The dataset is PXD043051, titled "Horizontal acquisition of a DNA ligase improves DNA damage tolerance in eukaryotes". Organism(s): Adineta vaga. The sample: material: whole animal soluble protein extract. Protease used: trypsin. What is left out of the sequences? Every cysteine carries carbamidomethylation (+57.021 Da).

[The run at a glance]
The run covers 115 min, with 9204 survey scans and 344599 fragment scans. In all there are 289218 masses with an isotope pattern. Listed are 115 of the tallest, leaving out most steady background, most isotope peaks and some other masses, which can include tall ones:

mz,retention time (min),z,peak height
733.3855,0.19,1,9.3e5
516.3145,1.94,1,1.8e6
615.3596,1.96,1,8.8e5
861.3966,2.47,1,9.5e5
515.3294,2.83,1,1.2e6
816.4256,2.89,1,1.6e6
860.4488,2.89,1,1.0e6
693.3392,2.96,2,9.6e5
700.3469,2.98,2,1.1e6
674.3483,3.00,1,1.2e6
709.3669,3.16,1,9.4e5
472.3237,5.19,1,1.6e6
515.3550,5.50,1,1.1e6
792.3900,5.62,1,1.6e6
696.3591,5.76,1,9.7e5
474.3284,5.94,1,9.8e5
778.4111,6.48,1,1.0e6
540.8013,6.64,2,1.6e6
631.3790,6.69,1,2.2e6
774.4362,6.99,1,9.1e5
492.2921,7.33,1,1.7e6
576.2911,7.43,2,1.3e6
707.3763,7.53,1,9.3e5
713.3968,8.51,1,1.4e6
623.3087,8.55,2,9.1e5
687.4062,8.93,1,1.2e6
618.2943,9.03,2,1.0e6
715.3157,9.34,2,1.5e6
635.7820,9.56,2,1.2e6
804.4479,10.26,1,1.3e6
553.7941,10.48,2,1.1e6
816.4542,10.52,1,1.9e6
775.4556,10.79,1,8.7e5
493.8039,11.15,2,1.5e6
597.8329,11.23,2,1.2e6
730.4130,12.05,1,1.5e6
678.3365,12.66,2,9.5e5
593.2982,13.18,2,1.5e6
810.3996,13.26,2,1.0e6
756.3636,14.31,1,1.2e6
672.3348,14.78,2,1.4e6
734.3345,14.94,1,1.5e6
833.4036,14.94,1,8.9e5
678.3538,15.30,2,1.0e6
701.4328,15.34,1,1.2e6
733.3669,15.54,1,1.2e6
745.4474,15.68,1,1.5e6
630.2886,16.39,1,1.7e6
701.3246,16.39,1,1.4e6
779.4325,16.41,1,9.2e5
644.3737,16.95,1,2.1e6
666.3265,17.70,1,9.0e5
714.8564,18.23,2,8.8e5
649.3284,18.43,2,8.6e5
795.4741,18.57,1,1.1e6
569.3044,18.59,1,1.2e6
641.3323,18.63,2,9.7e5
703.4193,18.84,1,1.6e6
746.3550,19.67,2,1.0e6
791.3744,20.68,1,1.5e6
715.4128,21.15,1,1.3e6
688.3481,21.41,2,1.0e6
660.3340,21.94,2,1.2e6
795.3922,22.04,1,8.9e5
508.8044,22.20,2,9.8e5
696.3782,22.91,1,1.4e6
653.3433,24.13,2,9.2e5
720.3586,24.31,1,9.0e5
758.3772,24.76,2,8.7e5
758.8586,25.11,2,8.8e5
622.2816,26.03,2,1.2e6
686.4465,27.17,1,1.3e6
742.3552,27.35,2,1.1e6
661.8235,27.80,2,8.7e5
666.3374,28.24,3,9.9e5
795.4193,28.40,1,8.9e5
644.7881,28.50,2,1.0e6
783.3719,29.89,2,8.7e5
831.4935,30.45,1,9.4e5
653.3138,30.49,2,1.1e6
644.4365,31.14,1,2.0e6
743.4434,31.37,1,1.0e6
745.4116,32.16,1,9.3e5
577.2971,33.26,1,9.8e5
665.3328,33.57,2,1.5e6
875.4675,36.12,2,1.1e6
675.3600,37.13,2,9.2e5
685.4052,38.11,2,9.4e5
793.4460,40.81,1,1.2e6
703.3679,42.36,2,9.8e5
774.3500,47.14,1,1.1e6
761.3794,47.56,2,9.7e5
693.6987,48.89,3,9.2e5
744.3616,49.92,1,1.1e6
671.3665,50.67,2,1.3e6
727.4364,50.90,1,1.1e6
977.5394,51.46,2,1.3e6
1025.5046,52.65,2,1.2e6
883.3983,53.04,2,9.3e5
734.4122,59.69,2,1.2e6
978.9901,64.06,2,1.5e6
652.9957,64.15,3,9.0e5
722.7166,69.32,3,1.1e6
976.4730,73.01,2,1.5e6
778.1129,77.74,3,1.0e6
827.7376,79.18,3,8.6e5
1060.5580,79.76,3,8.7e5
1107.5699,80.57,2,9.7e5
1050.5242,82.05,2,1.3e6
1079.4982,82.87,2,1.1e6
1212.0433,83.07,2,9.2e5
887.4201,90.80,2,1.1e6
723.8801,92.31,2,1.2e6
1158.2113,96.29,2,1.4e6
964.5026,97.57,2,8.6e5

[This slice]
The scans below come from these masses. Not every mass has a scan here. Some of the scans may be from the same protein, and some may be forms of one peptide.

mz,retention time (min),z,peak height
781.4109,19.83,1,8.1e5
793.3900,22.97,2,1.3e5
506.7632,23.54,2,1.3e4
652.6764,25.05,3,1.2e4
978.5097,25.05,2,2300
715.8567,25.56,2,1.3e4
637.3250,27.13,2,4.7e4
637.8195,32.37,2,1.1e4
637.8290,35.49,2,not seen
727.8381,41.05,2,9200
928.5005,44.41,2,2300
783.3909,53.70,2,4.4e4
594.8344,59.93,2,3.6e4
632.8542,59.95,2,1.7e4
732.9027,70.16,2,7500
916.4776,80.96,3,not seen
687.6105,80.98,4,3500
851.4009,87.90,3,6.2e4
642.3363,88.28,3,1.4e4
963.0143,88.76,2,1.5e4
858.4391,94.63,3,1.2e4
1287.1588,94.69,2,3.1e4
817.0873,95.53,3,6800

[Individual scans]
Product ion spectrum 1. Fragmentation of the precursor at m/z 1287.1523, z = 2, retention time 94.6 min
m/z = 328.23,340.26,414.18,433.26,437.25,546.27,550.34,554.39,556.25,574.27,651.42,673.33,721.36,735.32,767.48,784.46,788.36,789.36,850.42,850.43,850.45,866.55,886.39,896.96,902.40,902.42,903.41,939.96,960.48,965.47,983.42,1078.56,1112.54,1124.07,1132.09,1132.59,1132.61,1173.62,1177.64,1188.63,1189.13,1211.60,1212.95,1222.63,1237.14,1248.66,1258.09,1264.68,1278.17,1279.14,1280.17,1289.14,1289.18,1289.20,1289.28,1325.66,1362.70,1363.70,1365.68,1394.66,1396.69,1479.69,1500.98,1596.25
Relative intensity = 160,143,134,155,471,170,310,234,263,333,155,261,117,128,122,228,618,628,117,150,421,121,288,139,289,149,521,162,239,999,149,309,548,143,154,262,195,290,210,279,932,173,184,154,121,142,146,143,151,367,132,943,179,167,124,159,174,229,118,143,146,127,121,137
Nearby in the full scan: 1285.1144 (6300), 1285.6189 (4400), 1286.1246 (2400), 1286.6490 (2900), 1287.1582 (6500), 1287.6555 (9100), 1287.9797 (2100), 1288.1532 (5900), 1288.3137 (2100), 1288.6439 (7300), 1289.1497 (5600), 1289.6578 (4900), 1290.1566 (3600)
Best hit: ASACALVDNPIVNAVIDGNEIVYR
Chance of being right: 99%
Other possibilities: none in contention
From: Dihydrolipoyllysine-residue succinyltransferase component of 2-oxoglutarate dehydrogenase complex, mitochondrial (EDS130_LOCUS27637, A0A814ZPE4, Adineta ricciae)
Peak labels: 437.25 -> y3; 546.27 -> a6; 550.34 -> y4; 556.25 -> b6-H2O; 574.27 -> b6; 673.33 -> b7; 788.36 -> b8; 850.45 -> y7; 902.40 -> b9; 965.47 -> y8; 1078.56 -> y9; 1112.54 -> b11; 1177.64 -> y10; 1211.60 -> b12; 1248.66 -> y11; 1278.17 -> prec-H2O²⁺; 1325.66 -> b13; 1362.70 -> y12; 1363.70 -> y12+i; 1396.69 -> b14

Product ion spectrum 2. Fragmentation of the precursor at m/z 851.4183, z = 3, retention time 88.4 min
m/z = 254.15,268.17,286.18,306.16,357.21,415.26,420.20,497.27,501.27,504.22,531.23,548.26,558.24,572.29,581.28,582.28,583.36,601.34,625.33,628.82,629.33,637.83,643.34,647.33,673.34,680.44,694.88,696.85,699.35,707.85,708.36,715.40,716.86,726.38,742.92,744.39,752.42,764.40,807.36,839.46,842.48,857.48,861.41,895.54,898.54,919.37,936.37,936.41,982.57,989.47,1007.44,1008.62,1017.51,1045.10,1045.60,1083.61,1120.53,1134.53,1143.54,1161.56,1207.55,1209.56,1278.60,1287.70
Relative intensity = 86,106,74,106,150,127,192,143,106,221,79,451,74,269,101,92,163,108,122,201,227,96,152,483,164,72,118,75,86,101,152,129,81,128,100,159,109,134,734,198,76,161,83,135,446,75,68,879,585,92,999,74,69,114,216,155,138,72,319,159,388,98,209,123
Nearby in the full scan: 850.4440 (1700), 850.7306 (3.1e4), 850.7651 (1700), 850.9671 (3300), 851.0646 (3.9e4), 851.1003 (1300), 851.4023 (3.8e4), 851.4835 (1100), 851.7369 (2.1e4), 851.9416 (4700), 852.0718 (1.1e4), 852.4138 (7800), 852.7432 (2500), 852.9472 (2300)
Best hit: ATIAGTQTLCGSIASLAECVQNMR
Chance of being right: 99%
Other possibilities: none in contention
From: Dihydrolipoyllysine-residue succinyltransferase component of 2-oxoglutarate dehydrogenase complex, mitochondrial (EDS130_LOCUS27637, A0A814ZPE4, Adineta ricciae)
Peak labels: 268.17 -> b3-H2O; 286.18 -> b3; 306.16 -> y2; 357.21 -> b4; 420.20 -> y3; 497.27 -> b6-H2O; 504.22 -> y8²⁺; 531.23 -> y4-NH3; 548.26 -> y4; 625.33 -> b7-H2O; 643.34 -> b7; 647.33 -> y5; 726.38 -> b8-H2O; 744.39 -> b8; 807.36 -> y6; 839.46 -> b9-H2O; 857.48 -> b9; 919.37 -> y7-NH3; 936.41 -> y7; 1007.44 -> y8; 1017.51 -> b10; 1120.53 -> y9; 1143.54 -> b12-H2O; 1161.56 -> b12; 1207.55 -> y10; 1278.60 -> y11

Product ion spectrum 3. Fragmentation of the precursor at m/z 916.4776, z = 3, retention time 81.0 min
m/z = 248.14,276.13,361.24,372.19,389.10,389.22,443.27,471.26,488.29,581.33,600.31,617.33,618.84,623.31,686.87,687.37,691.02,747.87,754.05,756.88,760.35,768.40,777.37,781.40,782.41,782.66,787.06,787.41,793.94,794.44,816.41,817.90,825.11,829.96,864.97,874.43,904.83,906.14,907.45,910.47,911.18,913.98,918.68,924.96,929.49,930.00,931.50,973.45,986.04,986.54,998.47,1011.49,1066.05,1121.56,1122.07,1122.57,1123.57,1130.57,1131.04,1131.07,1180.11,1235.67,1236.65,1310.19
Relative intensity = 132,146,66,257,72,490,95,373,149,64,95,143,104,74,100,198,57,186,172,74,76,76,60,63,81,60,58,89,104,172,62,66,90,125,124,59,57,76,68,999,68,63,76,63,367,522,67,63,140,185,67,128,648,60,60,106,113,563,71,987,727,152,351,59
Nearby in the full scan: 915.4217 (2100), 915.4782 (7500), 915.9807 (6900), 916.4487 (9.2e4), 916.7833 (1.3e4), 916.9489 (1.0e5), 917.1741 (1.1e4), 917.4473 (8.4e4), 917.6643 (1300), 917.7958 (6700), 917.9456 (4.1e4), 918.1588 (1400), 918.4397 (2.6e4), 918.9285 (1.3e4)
Best hit: unidentified

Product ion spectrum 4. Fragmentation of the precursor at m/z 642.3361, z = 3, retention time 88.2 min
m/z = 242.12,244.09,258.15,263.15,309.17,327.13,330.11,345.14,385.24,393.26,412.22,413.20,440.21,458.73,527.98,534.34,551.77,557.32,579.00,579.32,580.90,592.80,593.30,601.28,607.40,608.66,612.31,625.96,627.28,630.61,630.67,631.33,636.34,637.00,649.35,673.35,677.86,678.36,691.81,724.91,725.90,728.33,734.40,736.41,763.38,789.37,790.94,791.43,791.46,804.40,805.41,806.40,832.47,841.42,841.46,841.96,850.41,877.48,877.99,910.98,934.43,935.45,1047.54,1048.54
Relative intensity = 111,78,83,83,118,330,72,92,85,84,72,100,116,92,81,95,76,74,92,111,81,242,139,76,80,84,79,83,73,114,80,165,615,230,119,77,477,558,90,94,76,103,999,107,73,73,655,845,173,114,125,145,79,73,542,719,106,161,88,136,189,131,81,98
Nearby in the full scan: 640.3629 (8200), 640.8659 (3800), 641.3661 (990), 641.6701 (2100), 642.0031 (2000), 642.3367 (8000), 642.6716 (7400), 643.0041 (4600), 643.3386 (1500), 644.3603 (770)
Best hit: DGATILGIHIEGPFIDEK
Chance of being right: 90%
Other possibilities: none in contention
From: a variant or close relative of Dihydrolipoyllysine-residue succinyltransferase component of 2-oxoglutarate dehydrogenase complex, mitochondrial (EDS130_LOCUS27637, A0A814ZPE4, Adineta ricciae)
Peak labels: 244.09 -> b3; 258.15 -> y2-H2O; 327.13 -> b4-H2O; 345.14 -> b4; 440.21 -> b5-H2O; 458.73 -> y8-H2O²⁺; 592.80 -> y10²⁺; 636.34 -> prec-H2O³⁺; 649.35 -> y11²⁺; 677.86 -> y12²⁺; 678.36 -> y12²⁺+i; 734.40 -> y13²⁺; 790.94 -> y14²⁺; 791.43 -> y14²⁺+i; 805.41 -> y7; 832.47 -> y15-H2O²⁺; 841.46 -> y15²⁺; 841.96 -> y15²⁺+i; 1047.54 -> y9; 1048.54 -> y9+i

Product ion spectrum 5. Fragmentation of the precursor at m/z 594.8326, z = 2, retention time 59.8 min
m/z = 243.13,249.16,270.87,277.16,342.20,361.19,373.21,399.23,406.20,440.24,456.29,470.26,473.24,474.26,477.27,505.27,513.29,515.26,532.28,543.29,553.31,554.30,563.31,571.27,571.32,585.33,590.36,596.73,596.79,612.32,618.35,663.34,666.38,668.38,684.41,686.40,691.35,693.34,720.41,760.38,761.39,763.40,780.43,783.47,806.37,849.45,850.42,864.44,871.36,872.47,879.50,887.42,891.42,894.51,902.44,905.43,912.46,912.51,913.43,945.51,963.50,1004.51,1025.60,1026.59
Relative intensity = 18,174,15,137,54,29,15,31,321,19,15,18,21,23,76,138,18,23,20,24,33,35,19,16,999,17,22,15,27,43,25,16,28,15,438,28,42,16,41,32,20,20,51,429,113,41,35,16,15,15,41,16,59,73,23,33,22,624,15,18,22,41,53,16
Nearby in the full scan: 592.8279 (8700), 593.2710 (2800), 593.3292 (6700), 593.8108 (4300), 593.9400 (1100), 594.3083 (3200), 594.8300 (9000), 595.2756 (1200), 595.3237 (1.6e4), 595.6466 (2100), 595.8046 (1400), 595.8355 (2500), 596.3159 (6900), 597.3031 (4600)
Best hit: YLELIPVGER
Chance of being right: 30%
Other possibilities: none in contention
From: Proline iminopeptidase (BJG266_LOCUS17301, A0A815UGP6, Adineta steineri), if the peptide is right
Peak labels: 249.16 -> a2; 277.16 -> b2; 361.19 -> y3; 406.20 -> b3; 783.47 -> y7; 894.51 -> y8-H2O; 912.51 -> y8; 1025.60 -> y9
Probably mixed in: RELYEDVVNYLDKK (3+), giving 666.38 -> y5; 691.35 -> b5; 780.43 -> y6; 806.37 -> b6; 879.50 -> y7; 905.43 -> b7; 1004.51 -> b8

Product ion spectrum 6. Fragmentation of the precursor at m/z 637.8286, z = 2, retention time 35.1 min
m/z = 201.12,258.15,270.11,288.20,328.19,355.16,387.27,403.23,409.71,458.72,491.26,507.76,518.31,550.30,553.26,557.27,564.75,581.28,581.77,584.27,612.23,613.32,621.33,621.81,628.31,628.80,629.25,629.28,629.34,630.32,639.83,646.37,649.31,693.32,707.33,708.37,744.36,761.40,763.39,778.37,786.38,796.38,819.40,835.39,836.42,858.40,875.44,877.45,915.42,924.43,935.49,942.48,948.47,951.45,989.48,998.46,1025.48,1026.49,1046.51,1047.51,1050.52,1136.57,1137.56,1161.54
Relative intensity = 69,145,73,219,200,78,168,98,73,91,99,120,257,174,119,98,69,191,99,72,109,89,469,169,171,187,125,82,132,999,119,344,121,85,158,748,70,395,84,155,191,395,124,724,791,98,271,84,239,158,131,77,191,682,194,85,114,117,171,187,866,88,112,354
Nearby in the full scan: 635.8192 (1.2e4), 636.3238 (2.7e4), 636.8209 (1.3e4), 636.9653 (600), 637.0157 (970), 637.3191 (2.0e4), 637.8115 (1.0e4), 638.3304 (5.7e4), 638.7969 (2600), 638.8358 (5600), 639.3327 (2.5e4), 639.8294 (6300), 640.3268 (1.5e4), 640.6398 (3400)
Best hit: LN(deam)GNNDQMVLR
Chance of being right: 90%
Other possibilities: none in contention
From: von Willebrand factor type A domain containing protein (IZO911_LOCUS12873, A0A814AHI0, Adineta steineri)
Peak labels: 201.12 -> a2; 258.15 -> a3; 288.20 -> y2; 387.27 -> y3; 518.31 -> y4; 581.28 -> y10²⁺; 612.23 -> b6-NH3; 628.80 -> prec-H2O²⁺; 629.25 -> b6; 629.34 -> y5-NH3; 646.37 -> y5; 744.36 -> y6-NH3; 761.40 -> y6; 858.40 -> y7-NH3; 875.44 -> y7; 989.48 -> y8; 1046.51 -> y9; 1047.51 -> y9+i; 1161.54 -> y10

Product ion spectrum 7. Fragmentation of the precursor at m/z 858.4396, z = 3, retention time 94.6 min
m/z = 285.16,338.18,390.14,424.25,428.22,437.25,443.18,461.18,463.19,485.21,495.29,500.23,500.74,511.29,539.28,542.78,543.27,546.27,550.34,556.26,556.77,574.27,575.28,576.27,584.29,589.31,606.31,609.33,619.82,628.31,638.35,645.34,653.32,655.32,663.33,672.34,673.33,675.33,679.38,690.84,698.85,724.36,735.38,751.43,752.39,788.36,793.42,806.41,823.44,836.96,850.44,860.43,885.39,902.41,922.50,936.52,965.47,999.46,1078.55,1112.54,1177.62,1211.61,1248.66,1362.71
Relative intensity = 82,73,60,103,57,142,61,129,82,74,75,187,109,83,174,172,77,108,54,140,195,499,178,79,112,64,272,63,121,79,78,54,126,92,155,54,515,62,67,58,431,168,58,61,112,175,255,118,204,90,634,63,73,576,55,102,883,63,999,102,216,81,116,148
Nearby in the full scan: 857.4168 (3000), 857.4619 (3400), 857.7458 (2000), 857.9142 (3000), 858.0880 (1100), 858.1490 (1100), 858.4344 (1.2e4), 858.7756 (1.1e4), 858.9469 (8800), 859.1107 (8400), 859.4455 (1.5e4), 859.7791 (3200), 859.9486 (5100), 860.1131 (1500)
Same neutral mass as scan 1, in a different charge state and at about the same time. Recurring here: scan 1's y3, y4, y7, y8, y9, y10, y11 and y12.
Best hit: ASACALVDNPIVNAVIDGNEIVYR
Chance of being right: 99%
Other possibilities: none in contention
From: Dihydrolipoyllysine-residue succinyltransferase component of 2-oxoglutarate dehydrogenase complex, mitochondrial (EDS130_LOCUS27637, A0A814ZPE4, Adineta ricciae)
Peak labels: 285.16 -> int(VNA); 338.18 -> y2; 390.14 -> b4; 424.25 -> int(NPIV); 437.25 -> y3; 443.18 -> b5-H2O; 461.18 -> b5; 495.29 -> int(PIVNA); 546.27 -> a6; 550.34 -> y4; 556.26 -> b6-H2O; 574.27 -> b6; 589.31 -> y10²⁺; 645.34 -> a7; 655.32 -> b7-H2O; 673.33 -> b7; 679.38 -> y5; 788.36 -> b8; 793.42 -> y6; 850.44 -> y7; 885.39 -> b9-NH3; 902.41 -> b9; 965.47 -> y8; 999.46 -> b10; 1078.55 -> y9; 1112.54 -> b11; 1177.62 -> y10; 1211.61 -> b12; 1248.66 -> y11; 1362.71 -> y12

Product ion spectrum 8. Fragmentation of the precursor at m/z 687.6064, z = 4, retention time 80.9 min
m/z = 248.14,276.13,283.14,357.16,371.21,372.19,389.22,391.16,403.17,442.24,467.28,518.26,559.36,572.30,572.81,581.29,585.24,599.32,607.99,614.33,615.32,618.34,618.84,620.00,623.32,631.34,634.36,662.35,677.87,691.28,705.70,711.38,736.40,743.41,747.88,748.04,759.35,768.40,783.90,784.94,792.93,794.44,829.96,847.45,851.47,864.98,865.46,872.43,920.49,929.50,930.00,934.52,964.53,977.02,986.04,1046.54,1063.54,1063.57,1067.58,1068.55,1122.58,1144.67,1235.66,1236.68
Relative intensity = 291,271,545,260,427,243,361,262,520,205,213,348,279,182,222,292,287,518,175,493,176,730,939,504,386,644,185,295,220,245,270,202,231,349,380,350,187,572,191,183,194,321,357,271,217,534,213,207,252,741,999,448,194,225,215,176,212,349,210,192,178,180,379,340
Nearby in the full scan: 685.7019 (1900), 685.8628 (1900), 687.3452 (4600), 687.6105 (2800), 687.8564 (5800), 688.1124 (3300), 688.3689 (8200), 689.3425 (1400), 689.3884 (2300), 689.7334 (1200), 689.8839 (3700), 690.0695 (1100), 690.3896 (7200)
Best hit: no confident match

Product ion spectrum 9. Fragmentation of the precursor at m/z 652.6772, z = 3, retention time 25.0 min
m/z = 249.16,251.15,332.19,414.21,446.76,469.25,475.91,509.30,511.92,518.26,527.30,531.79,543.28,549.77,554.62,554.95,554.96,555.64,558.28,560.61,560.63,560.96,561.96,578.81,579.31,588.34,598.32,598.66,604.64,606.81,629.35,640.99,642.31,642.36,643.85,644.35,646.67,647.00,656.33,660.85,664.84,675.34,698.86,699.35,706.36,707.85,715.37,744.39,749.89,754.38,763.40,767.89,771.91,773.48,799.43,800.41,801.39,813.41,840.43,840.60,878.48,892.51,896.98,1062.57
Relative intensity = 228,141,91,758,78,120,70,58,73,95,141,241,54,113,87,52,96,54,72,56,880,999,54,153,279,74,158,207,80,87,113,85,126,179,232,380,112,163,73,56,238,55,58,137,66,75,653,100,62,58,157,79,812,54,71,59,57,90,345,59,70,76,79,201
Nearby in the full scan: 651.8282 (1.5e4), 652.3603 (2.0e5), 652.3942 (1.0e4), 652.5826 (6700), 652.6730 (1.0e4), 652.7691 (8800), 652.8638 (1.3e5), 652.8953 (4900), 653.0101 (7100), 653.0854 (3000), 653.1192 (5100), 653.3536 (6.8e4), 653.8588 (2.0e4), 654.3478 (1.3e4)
Best hit: YLHITGDTYGRPIHGQK
Chance of being right: 99%
Other possibilities: none in contention
From: MIR domain-containing protein (JYZ213_LOCUS33775, A0A815FSM1, Adineta steineri)
Peak labels: 249.16 -> a2; 251.15 -> int(LH); 332.19 -> y3; 414.21 -> b3; 446.76 -> y8²⁺; 469.25 -> y4; 509.30 -> b4-H2O; 527.30 -> b4; 560.63 -> y15³⁺; 560.96 -> y15³⁺+i; 578.81 -> y10²⁺; 598.32 -> y16³⁺; 598.66 -> y16³⁺+i; 646.67 -> prec-H2O³⁺; 647.00 -> prec-NH3³⁺; 656.33 -> y12-NH3²⁺; 664.84 -> y12²⁺; 706.36 -> y13-H2O²⁺; 715.37 -> y13²⁺; 744.39 -> b13²⁺; 763.40 -> y14-NH3²⁺; 771.91 -> y14²⁺; 840.43 -> y15²⁺; 892.51 -> y8; 896.98 -> y16²⁺

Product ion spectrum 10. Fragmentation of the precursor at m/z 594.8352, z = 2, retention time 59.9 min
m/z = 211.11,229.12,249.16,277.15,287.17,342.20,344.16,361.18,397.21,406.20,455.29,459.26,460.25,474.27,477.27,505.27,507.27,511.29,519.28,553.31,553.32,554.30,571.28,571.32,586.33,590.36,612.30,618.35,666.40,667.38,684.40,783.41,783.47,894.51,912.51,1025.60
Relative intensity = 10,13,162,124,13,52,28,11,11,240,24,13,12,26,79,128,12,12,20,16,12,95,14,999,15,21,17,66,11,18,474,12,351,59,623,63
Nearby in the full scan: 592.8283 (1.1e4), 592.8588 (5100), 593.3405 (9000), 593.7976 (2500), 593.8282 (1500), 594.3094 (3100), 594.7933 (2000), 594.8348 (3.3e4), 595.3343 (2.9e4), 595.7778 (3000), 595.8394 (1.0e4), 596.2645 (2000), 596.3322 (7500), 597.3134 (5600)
Best hit: YLELIPVGER
Chance of being right: 95%
Other possibilities: none in contention
From: Proline iminopeptidase (BJG266_LOCUS17301, A0A815UGP6, Adineta steineri)
Peak labels: 249.16 -> a2; 277.15 -> b2; 344.16 -> y3-NH3; 361.18 -> y3; 406.20 -> b3; 460.25 -> y4; 519.28 -> b4; 586.33 -> prec-NH3²⁺; 783.47 -> y7; 894.51 -> y8-H2O; 912.51 -> y8; 1025.60 -> y9

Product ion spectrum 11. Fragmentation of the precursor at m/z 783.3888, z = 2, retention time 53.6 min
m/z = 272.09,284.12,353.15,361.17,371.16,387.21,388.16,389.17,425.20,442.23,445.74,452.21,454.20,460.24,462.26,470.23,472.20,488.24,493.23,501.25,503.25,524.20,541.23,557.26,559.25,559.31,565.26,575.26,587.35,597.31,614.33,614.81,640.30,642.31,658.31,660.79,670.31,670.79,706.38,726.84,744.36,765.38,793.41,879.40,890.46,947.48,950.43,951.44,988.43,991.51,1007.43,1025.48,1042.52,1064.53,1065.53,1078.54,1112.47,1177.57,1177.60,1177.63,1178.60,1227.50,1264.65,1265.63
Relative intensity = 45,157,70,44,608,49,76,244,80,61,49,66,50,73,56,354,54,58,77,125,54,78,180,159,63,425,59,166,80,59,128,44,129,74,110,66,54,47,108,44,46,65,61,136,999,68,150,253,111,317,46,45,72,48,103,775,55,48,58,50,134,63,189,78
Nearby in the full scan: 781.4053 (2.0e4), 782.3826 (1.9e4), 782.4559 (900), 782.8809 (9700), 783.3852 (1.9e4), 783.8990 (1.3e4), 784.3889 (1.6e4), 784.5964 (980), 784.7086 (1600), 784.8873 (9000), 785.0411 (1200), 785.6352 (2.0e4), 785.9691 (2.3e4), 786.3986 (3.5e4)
Best hit: DSVSVSTPSFPESVK
Chance of being right: 99%
Other possibilities: none in contention
From: Dihydrolipoyllysine-residue succinyltransferase component of 2-oxoglutarate dehydrogenase complex, mitochondrial (EDS130_LOCUS27637, A0A814ZPE4, Adineta ricciae)
Peak labels: 284.12 -> b3-H2O; 361.17 -> a4; 371.16 -> b4-H2O; 389.17 -> b4; 445.74 -> y8²⁺; 460.24 -> a5; 462.26 -> y4; 470.23 -> b5-H2O; 488.24 -> b5; 557.26 -> b6-H2O; 559.31 -> y5; 575.26 -> b6; 658.31 -> b7-H2O; 706.38 -> y6; 793.41 -> y7; 890.46 -> y8; 991.51 -> y9; 1078.54 -> y10; 1177.60 -> y11; 1264.65 -> y12

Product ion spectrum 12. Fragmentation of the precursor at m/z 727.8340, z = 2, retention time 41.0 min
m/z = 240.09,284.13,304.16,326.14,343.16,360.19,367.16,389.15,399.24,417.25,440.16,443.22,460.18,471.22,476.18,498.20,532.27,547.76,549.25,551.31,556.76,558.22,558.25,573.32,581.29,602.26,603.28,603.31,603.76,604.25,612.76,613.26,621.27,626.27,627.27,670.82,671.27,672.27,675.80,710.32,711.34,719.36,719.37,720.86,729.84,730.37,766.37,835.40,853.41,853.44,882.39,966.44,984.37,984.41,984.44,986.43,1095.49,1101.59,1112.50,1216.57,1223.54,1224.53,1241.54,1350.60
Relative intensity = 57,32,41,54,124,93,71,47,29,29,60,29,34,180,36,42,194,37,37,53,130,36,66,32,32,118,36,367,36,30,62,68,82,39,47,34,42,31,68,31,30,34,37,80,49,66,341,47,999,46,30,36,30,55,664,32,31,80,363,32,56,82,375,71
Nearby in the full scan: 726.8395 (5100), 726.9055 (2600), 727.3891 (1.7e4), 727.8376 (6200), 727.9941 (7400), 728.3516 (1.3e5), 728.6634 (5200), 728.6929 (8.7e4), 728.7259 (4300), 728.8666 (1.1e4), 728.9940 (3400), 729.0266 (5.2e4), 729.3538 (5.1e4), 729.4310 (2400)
Best hit: NVEQM(ox)SFADIER
Chance of being right: 98%
Other possibilities: none in contention
From: a variant or close relative of Dihydrolipoyllysine-residue succinyltransferase component of 2-oxoglutarate dehydrogenase complex, mitochondrial (EDS130_LOCUS27637, A0A814ZPE4, Adineta ricciae)
Peak labels: 304.16 -> y2; 326.14 -> b3-NH3; 343.16 -> b3; 399.24 -> y3-H2O; 417.25 -> y3; 443.22 -> a4; 471.22 -> b4; 532.27 -> y4; 547.76 -> y9-H2O²⁺; 556.76 -> y9²⁺; 603.31 -> y5; 612.76 -> y10-NH3²⁺; 613.26 -> y10-NH3²⁺+i; 621.27 -> y10²⁺; 670.82 -> y11²⁺; 966.44 -> y8-H2O; 984.44 -> y8; 1095.49 -> y9-NH3; 1112.50 -> y9; 1223.54 -> y10-H2O; 1224.53 -> y10-NH3; 1241.54 -> y10

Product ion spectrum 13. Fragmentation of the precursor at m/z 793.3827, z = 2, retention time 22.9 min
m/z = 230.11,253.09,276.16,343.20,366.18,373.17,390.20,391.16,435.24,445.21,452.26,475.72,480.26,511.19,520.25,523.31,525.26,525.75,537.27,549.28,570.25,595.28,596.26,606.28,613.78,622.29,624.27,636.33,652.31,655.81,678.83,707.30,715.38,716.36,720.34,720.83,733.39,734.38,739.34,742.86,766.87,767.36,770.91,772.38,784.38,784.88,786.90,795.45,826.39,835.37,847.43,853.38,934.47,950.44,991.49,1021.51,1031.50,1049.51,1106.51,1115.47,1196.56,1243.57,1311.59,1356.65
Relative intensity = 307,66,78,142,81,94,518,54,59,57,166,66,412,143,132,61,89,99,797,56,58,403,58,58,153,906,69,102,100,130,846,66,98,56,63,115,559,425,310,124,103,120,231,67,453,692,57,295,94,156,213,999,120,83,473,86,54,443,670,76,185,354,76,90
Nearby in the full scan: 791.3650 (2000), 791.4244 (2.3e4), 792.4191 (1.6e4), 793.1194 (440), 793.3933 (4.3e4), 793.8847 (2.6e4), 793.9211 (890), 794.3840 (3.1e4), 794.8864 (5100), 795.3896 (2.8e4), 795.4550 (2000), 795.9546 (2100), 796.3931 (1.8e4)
Best hit: LAASHDEEQSTNKR
Chance of being right: 65%
Other possibilities: none in contention
From: Glycosyl hydrolase family 13 catalytic domain-containing protein (BJG266_LOCUS32060, A0A815DEN9, Adineta steineri), if the peptide is right
Peak labels: 230.11 -> int(AAS); 253.09 -> int(HD); 343.20 -> b4; 452.26 -> a5; 480.26 -> b5; 595.28 -> b6; 613.78 -> y10-NH3²⁺; 622.29 -> y10²⁺; 715.38 -> y6-H2O; 716.36 -> y6-NH3; 733.39 -> y6; 784.38 -> prec-H2O²⁺; 784.88 -> prec-NH3²⁺; 835.37 -> b8-H2O; 853.38 -> b8; 991.49 -> y8; 1106.51 -> y9; 1243.57 -> y10

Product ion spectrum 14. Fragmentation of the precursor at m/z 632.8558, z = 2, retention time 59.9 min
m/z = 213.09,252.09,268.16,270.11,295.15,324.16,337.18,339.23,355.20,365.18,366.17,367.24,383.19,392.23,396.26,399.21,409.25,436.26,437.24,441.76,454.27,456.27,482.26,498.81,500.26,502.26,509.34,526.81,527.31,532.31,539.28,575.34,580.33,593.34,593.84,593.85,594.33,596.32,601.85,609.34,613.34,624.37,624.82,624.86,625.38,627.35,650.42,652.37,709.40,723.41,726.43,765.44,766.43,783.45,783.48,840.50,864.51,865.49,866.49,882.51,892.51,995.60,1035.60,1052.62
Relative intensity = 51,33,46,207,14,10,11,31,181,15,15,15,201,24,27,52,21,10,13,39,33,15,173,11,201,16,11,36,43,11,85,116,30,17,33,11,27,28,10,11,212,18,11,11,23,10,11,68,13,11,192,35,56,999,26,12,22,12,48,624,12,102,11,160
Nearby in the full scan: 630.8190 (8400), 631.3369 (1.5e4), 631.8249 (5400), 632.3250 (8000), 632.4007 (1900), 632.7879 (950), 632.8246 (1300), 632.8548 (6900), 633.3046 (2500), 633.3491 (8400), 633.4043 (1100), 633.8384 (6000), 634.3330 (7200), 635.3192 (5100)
Best hit: DPGLVGLLTSHR
Chance of being right: 99%
Other possibilities: none in contention
From: Dihydrolipoyllysine-residue succinyltransferase component of 2-oxoglutarate dehydrogenase complex, mitochondrial (EDS130_LOCUS27637, A0A814ZPE4, Adineta ricciae)
Peak labels: 213.09 -> b2; 268.16 -> int(PGL); 270.11 -> b3; 295.15 -> y2-NH3; 355.20 -> y6-NH3²⁺; 365.18 -> b4-H2O; 367.24 -> int(PGLV); 383.19 -> b4; 392.23 -> y7²⁺; 399.21 -> y3; 441.76 -> y8²⁺; 482.26 -> b5; 500.26 -> y4; 526.81 -> y10²⁺; 527.31 -> y10²⁺+i; 539.28 -> b6; 575.34 -> y11²⁺; 596.32 -> y5-NH3; 613.34 -> y5; 624.37 -> a7; 652.37 -> b7; 709.40 -> y6-NH3; 726.43 -> y6; 765.44 -> b8; 766.43 -> y7-NH3; 783.45 -> y7; 864.51 -> y8-H2O; 865.49 -> y8-NH3; 866.49 -> b9; 882.51 -> y8; 995.60 -> y9; 1035.60 -> y10-NH3; 1052.62 -> y10

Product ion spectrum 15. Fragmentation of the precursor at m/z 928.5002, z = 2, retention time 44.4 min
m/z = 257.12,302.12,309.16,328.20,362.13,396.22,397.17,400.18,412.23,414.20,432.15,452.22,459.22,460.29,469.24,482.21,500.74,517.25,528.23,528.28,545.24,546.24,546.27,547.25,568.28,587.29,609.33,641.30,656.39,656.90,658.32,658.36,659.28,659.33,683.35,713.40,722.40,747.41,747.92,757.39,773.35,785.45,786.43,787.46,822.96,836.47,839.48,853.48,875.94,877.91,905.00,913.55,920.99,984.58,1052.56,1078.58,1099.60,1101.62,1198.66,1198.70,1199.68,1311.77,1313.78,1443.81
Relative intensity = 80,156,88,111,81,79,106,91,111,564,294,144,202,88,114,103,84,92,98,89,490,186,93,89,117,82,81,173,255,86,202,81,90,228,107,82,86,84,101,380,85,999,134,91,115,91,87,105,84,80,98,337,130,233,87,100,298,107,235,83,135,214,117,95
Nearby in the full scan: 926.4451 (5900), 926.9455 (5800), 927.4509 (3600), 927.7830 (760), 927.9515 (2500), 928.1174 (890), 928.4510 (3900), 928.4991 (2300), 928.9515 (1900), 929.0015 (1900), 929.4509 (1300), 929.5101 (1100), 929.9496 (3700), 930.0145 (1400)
Best hit: ANDIMIVDAKPQTIQAK
Chance of being right: 90%
Other possibilities: none in contention
From: DDHD domain-containing protein (XAT740_LOCUS24484, A0A814XAD1, Adineta ricciae)
Peak labels: 328.20 -> y3-H2O; 397.17 -> b4-NH3; 414.20 -> b4; 459.22 -> int(MIVD); 517.25 -> a5; 545.24 -> b5; 641.30 -> b6-NH3; 656.39 -> y12²⁺; 658.32 -> b6; 713.40 -> y13-NH3²⁺; 757.39 -> b7; 785.45 -> y7; 913.55 -> y8; 984.58 -> y9; 1099.60 -> y10; 1198.70 -> y11; 1311.77 -> y12

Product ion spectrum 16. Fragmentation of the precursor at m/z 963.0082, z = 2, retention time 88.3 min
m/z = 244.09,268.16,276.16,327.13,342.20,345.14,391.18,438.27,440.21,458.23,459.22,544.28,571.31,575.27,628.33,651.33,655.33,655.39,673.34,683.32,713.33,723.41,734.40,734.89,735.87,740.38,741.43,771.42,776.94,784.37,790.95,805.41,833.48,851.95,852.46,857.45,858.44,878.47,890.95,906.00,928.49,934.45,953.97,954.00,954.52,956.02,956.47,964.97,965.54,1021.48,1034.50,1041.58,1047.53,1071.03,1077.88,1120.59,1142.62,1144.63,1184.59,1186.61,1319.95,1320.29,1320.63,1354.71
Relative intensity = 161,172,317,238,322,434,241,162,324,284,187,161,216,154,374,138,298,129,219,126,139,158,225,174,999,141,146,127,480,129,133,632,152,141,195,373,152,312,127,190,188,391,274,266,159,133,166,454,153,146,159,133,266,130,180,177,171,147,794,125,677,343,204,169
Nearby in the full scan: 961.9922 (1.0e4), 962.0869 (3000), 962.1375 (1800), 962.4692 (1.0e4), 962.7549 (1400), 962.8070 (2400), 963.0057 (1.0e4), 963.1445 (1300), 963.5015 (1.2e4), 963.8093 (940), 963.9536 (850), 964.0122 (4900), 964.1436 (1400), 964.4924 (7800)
The same neutral mass as scan 4, in a different charge state and at about the same time. The peaks in common include that scan's b3, b4, y7, y9, y13²⁺ and y14²⁺.
Best hit: DGATILGIHIEGPFIDEK
Chance of being right: 99%
Other possibilities: none in contention
From: a variant or close relative of Dihydrolipoyllysine-residue succinyltransferase component of 2-oxoglutarate dehydrogenase complex, mitochondrial (EDS130_LOCUS27637, A0A814ZPE4, Adineta ricciae)
Peak labels: 244.09 -> b3; 276.16 -> y2; 327.13 -> b4-H2O; 345.14 -> b4; 391.18 -> y3; 440.21 -> b5-H2O; 458.23 -> b5; 571.31 -> b6; 628.33 -> b7; 651.33 -> y5; 723.41 -> b8-H2O; 734.40 -> y13²⁺; 790.95 -> y14²⁺; 805.41 -> y7; 878.47 -> b9; 934.45 -> y8; 954.00 -> prec-H2O²⁺; 1047.53 -> y9; 1120.59 -> b11; 1184.59 -> y10; 1354.71 -> y12

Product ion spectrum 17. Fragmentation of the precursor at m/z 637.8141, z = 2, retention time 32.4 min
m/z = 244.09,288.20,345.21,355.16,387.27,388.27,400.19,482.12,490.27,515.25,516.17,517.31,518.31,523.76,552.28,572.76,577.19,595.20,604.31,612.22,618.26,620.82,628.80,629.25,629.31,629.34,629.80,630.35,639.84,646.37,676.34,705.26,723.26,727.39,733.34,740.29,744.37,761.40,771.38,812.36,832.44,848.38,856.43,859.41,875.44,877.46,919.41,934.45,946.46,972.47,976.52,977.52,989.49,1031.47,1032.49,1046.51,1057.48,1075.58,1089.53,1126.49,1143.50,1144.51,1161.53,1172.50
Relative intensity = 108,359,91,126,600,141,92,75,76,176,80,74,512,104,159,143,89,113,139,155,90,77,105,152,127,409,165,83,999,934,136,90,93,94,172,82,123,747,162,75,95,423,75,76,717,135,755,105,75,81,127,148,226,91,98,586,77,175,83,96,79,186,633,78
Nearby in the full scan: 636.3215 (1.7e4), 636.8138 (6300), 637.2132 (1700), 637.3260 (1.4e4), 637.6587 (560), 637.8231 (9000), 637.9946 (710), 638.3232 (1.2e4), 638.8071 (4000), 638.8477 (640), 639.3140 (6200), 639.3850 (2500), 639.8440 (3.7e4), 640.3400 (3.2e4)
The same precursor as scan 6, but 3 min earlier. Shared peaks include scan 6's y3, y4, y5, y6, y7, y8, y9 and y10.
Best hit: LN(deam)GNNDQMVLR
Chance of being right: 99%
Other possibilities: none in contention
From: von Willebrand factor type A domain containing protein (IZO911_LOCUS12873, A0A814AHI0, Adineta steineri)
Peak labels: 288.20 -> y2; 387.27 -> y3; 400.19 -> b4; 515.25 -> y9-NH3²⁺; 518.31 -> y4; 523.76 -> y9²⁺; 572.76 -> y10-NH3²⁺; 612.22 -> b6-NH3; 629.25 -> b6; 629.34 -> y5-NH3; 646.37 -> y5; 740.29 -> b7-NH3; 744.37 -> y6-NH3; 761.40 -> y6; 875.44 -> y7; 972.47 -> y8-NH3; 989.49 -> y8; 1046.51 -> y9; 1144.51 -> y10-NH3; 1161.53 -> y10

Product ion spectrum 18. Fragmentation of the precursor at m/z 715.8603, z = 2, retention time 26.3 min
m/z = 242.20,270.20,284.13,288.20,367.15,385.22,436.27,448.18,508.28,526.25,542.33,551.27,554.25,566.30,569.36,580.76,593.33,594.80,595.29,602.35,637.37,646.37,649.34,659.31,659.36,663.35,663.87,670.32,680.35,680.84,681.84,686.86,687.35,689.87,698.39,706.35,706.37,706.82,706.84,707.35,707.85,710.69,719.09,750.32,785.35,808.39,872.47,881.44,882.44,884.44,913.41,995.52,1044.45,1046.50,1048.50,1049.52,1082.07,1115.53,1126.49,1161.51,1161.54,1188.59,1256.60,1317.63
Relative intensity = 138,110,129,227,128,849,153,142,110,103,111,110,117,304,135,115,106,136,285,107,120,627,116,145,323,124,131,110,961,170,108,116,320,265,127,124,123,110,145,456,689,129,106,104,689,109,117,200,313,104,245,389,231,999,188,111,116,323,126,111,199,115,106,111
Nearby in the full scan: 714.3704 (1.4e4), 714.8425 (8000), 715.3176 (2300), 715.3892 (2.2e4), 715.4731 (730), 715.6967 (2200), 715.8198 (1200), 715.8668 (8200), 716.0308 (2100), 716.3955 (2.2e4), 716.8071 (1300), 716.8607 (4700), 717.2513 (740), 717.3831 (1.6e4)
Relative to scan 6, the neutral mass is about 156.06 Da heavier. The peaks in common include that scan's y2, y5, y9 and y10.
Best hit: RLN(deam)GNNDQMVLR
Chance of being right: 99%
Other possibilities: none in contention
From: von Willebrand factor type A domain containing protein (IZO911_LOCUS12873, A0A814AHI0, Adineta steineri)
Peak labels: 270.20 -> b2; 288.20 -> y2; 385.22 -> b3; 646.37 -> y5; 670.32 -> b6; 707.35 -> prec-NH3²⁺; 707.85 -> prec-NH3²⁺+i; 785.35 -> b7; 913.41 -> b8; 1044.45 -> b9; 1046.50 -> y9; 1126.49 -> b10-NH3; 1161.54 -> y10; 1256.60 -> b11

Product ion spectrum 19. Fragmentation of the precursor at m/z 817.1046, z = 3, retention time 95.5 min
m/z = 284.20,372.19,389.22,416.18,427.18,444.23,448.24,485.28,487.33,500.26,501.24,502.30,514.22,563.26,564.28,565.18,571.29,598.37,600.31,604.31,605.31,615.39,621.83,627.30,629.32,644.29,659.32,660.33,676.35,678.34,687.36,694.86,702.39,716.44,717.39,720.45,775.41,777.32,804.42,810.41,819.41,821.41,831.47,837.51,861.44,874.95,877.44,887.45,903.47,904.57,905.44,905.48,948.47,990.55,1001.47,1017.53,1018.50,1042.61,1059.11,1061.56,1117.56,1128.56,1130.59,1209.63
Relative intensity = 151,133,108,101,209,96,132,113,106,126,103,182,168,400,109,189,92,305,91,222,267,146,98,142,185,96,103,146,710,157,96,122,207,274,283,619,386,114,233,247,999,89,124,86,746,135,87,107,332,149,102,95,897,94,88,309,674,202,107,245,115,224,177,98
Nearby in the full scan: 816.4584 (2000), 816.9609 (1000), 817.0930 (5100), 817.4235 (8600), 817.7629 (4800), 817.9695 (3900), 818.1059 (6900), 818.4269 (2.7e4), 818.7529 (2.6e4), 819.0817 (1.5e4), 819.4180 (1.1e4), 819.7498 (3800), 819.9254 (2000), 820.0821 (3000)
Best hit: QIFLLTDGEISNVNEVLN(deam)LCR isolated at M+1
Chance of being right: 70%
Other possibilities: none in contention
From: von Willebrand factor type A domain containing protein (IZO911_LOCUS12873, A0A814AHI0, Adineta steineri), if the peptide is right
Peak labels: 372.19 -> b3-NH3; 389.22 -> b3; 448.24 -> y3; 485.28 -> b4-NH3; 487.33 -> int(IFLL); 501.24 -> y8-NH3²⁺; 502.30 -> b4; 563.26 -> y4; 598.37 -> b5-NH3; 615.39 -> b5; 659.32 -> y5-NH3; 676.35 -> y5; 716.44 -> b6; 775.41 -> y6; 831.47 -> b7; 1001.47 -> y8-NH3; 1017.53 -> b9; 1018.50 -> y8; 1117.56 -> y9

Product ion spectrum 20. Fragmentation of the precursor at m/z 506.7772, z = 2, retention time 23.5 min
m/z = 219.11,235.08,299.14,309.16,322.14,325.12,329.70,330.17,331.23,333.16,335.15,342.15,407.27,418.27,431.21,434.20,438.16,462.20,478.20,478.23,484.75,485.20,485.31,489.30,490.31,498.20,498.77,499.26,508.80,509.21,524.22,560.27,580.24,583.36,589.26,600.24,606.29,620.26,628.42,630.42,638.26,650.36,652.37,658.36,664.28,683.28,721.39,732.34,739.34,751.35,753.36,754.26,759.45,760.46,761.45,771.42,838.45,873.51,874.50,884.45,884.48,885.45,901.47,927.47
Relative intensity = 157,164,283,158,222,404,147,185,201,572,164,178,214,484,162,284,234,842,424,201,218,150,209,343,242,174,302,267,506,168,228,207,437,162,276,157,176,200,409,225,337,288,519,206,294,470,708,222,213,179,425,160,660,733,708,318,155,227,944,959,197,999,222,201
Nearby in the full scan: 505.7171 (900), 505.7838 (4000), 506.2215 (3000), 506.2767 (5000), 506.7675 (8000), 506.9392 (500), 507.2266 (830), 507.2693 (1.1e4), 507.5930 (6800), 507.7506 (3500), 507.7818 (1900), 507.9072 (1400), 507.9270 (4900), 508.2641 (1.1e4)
Best hit: KYADQFLK
Chance of being right: 98%
Other possibilities: none in contention
From: Dihydrolipoyllysine-residue succinyltransferase component of 2-oxoglutarate dehydrogenase complex, mitochondrial (EDS130_LOCUS27637, A0A814ZPE4, Adineta ricciae)
Peak labels: 407.27 -> y3; 478.23 -> b4; 589.26 -> b5-NH3; 606.29 -> b5; 650.36 -> y5; 721.39 -> y6; 753.36 -> b6; 884.45 -> y7; 885.45 -> y7+i

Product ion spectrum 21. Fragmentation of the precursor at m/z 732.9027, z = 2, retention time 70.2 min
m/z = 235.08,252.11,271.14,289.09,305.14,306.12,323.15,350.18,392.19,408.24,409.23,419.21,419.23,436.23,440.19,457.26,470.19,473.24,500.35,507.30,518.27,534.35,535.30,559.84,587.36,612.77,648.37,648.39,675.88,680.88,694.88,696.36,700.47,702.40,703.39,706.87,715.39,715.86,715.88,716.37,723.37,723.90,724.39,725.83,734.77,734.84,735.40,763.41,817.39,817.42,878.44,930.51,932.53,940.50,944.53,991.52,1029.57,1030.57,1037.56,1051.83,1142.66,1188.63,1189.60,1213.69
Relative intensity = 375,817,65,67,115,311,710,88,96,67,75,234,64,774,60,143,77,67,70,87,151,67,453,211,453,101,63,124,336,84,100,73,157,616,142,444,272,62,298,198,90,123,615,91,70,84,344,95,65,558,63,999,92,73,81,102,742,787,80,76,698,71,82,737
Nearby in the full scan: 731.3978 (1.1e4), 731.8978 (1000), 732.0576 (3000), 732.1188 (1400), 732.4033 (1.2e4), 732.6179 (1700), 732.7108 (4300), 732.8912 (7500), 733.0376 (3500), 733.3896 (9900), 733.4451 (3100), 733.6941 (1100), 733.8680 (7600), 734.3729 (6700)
Best hit: NHALVIDDLWIR
Chance of being right: 60%
Other possibilities: NHALIVDDLWIR (confidence 10%)
Peak labels (best match): 235.08 -> b2-NH3; 252.11 -> b2; 305.14 -> b3-H2O; 306.12 -> b3-NH3; 323.15 -> b3; 419.21 -> b4-NH3; 436.23 -> b4; 457.26 -> y3-NH3; 518.27 -> b5-NH3; 535.30 -> b5; 587.36 -> y4; 648.39 -> b6; 675.88 -> y11²⁺; 702.40 -> y5; 723.90 -> prec-H2O²⁺; 724.39 -> prec-NH3²⁺; 763.41 -> b7; 817.42 -> y6; 878.44 -> b8; 930.51 -> y7; 991.52 -> b9; 1029.57 -> y8; 1030.57 -> y8+i; 1142.66 -> y9; 1213.69 -> y10

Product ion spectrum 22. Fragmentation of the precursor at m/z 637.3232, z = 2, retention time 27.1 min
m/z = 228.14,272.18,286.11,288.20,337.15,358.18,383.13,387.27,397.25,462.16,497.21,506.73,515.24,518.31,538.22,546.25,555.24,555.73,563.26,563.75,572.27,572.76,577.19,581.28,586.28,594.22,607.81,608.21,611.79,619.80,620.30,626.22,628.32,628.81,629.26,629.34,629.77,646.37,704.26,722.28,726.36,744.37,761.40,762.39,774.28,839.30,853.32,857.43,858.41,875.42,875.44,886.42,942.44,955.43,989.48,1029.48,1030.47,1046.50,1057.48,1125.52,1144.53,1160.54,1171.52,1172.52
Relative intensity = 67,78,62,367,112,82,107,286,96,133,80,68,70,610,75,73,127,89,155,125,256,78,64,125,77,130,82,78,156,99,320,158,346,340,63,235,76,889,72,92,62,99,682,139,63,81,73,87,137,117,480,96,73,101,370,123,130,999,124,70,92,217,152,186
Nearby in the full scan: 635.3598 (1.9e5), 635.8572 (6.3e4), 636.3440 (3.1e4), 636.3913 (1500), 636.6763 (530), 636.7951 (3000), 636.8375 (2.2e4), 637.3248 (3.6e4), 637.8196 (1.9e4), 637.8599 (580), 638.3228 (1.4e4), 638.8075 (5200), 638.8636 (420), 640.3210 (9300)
Against scan 17, this peptide measures about 0.98 Da lighter. Recurring here: that scan's y2, y3, y4, y5, y6, y7, y8 and y9. Moved by the same mass: that scan's y10 to 1160.54.
Best hit: LNGNNDQMVLR
Chance of being right: 99%
Other possibilities: none in contention
From: von Willebrand factor type A domain containing protein (IZO911_LOCUS12873, A0A814AHI0, Adineta steineri)
Peak labels: 228.14 -> b2; 286.11 -> int(NGN); 288.20 -> y2; 387.27 -> y3; 515.24 -> y9-NH3²⁺; 518.31 -> y4; 572.27 -> y10-NH3²⁺; 628.32 -> prec-H2O²⁺; 628.81 -> prec-NH3²⁺; 629.34 -> y5-NH3; 646.37 -> y5; 744.37 -> y6-NH3; 761.40 -> y6; 857.43 -> y7-H2O; 858.41 -> y7-NH3; 875.44 -> y7; 989.48 -> y8; 1029.48 -> y9-NH3; 1046.50 -> y9; 1160.54 -> y10

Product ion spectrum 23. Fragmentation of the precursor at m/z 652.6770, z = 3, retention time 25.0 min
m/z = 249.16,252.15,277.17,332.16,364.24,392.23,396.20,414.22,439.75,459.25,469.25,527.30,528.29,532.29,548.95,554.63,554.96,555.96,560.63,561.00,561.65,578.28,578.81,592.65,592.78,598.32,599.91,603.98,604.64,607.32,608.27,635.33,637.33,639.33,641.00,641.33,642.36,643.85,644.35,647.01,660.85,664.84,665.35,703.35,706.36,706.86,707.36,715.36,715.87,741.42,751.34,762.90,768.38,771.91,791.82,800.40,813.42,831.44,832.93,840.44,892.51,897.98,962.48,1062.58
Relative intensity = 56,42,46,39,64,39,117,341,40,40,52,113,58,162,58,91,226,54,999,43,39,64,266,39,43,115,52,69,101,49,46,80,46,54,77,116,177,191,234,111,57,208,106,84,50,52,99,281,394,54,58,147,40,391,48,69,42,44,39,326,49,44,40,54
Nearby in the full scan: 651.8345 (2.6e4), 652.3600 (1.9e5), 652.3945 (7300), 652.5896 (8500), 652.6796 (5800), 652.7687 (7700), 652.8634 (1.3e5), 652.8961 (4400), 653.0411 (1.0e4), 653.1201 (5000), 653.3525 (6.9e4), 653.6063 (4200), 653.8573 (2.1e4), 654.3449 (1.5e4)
Same precursor as scan 9 and at about the same time. Recurring here: scan 9's y8, y10²⁺, y12²⁺, y13²⁺, y14²⁺, y15²⁺, y15³⁺ and y16³⁺.
Best hit: YLHITGDTYGRPIHGQK
Chance of being right: 99%
Other possibilities: none in contention
From: MIR domain-containing protein (JYZ213_LOCUS33775, A0A815FSM1, Adineta steineri)
Peak labels: 249.16 -> a2; 364.24 -> int(LHI); 396.20 -> b3-H2O; 414.22 -> b3; 469.25 -> y4; 527.30 -> b4; 528.29 -> y9²⁺; 560.63 -> y15³⁺; 578.81 -> y10²⁺; 598.32 -> y16³⁺; 639.33 -> b11²⁺; 647.01 -> prec-NH3³⁺; 664.84 -> y12²⁺; 706.36 -> y13-H2O²⁺; 706.86 -> y13-NH3²⁺; 715.36 -> y13²⁺; 715.87 -> y13²⁺+i; 762.90 -> y14-H2O²⁺; 771.91 -> y14²⁺; 800.40 -> b7; 831.44 -> y15-H2O²⁺; 840.44 -> y15²⁺; 892.51 -> y8

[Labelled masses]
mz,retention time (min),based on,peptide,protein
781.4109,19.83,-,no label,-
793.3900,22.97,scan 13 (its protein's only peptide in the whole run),LAASHDEEQSTNKR (uncertain),"Glycosyl hydrolase family 13 catalytic domain-containing protein (A0A815DEN9), if the peptide is right (rests on one peptide)"
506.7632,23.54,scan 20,KYADQFLK,"Dihydrolipoyllysine-residue succinyltransferase component of 2-oxoglutarate dehydrogenase complex, mitochondrial (A0A814ZPE4)"
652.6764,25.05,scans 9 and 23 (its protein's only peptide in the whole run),YLHITGDTYGRPIHGQK,MIR domain-containing protein (A0A815FSM1) (rests on one peptide)
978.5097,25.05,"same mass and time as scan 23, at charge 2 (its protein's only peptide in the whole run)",YLHITGDTYGRPIHGQK,MIR domain-containing protein (A0A815FSM1) (rests on one peptide)
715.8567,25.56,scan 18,RLN(deam)GNNDQMVLR,von Willebrand factor type A domain containing protein (A0A814AHI0)
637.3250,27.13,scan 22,LNGNNDQMVLR,von Willebrand factor type A domain containing protein (A0A814AHI0)
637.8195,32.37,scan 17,LN(deam)GNNDQMVLR,von Willebrand factor type A domain containing protein (A0A814AHI0)
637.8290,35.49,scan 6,LN(deam)GNNDQMVLR,von Willebrand factor type A domain containing protein (A0A814AHI0)
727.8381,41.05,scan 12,NVEQM(ox)SFADIER,"a variant or close relative of Dihydrolipoyllysine-residue succinyltransferase component of 2-oxoglutarate dehydrogenase complex, mitochondrial (A0A814ZPE4)"
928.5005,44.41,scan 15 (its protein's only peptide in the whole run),ANDIMIVDAKPQTIQAK,DDHD domain-containing protein (A0A814XAD1) (rests on one peptide)
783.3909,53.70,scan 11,DSVSVSTPSFPESVK,"Dihydrolipoyllysine-residue succinyltransferase component of 2-oxoglutarate dehydrogenase complex, mitochondrial (A0A814ZPE4)"
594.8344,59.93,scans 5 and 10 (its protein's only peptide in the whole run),YLELIPVGER,Proline iminopeptidase (A0A815UGP6) (rests on one peptide)
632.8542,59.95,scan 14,DPGLVGLLTSHR,"Dihydrolipoyllysine-residue succinyltransferase component of 2-oxoglutarate dehydrogenase complex, mitochondrial (A0A814ZPE4)"
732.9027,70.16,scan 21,NHALVIDDLWIR (uncertain),-
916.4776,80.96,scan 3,no label,-
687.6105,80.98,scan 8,no label,-
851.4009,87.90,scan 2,ATIAGTQTLCGSIASLAECVQNMR,"Dihydrolipoyllysine-residue succinyltransferase component of 2-oxoglutarate dehydrogenase complex, mitochondrial (A0A814ZPE4)"
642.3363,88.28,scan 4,DGATILGIHIEGPFIDEK,"a variant or close relative of Dihydrolipoyllysine-residue succinyltransferase component of 2-oxoglutarate dehydrogenase complex, mitochondrial (A0A814ZPE4)"
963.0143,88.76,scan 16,DGATILGIHIEGPFIDEK,"a variant or close relative of Dihydrolipoyllysine-residue succinyltransferase component of 2-oxoglutarate dehydrogenase complex, mitochondrial (A0A814ZPE4)"
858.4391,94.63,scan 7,ASACALVDNPIVNAVIDGNEIVYR,"Dihydrolipoyllysine-residue succinyltransferase component of 2-oxoglutarate dehydrogenase complex, mitochondrial (A0A814ZPE4)"
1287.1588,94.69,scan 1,ASACALVDNPIVNAVIDGNEIVYR,"Dihydrolipoyllysine-residue succinyltransferase component of 2-oxoglutarate dehydrogenase complex, mitochondrial (A0A814ZPE4)"
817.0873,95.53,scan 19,QIFLLTDGEISNVNEVLN(deam)LCR isolated at M+1 (uncertain),"von Willebrand factor type A domain containing protein (A0A814AHI0), if the peptide is right"

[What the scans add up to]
- Scans 1, 2, 4, 7, 11, 12, 14, 16 and 20: 7 peptides of Dihydrolipoyllysine-residue succinyltransferase component of 2-oxoglutarate dehydrogenase complex, mitochondrial (EDS130_LOCUS27637, A0A814ZPE4, Adineta ricciae) or of its close relatives.
- Scans 6, 17, 18 and 22: 2 peptides of von Willebrand factor type A domain containing protein (IZO911_LOCUS12873, A0A814AHI0, Adineta steineri). These scans cover residues 1085-1096 of its 1211 residues. Scan 19 may belong here too.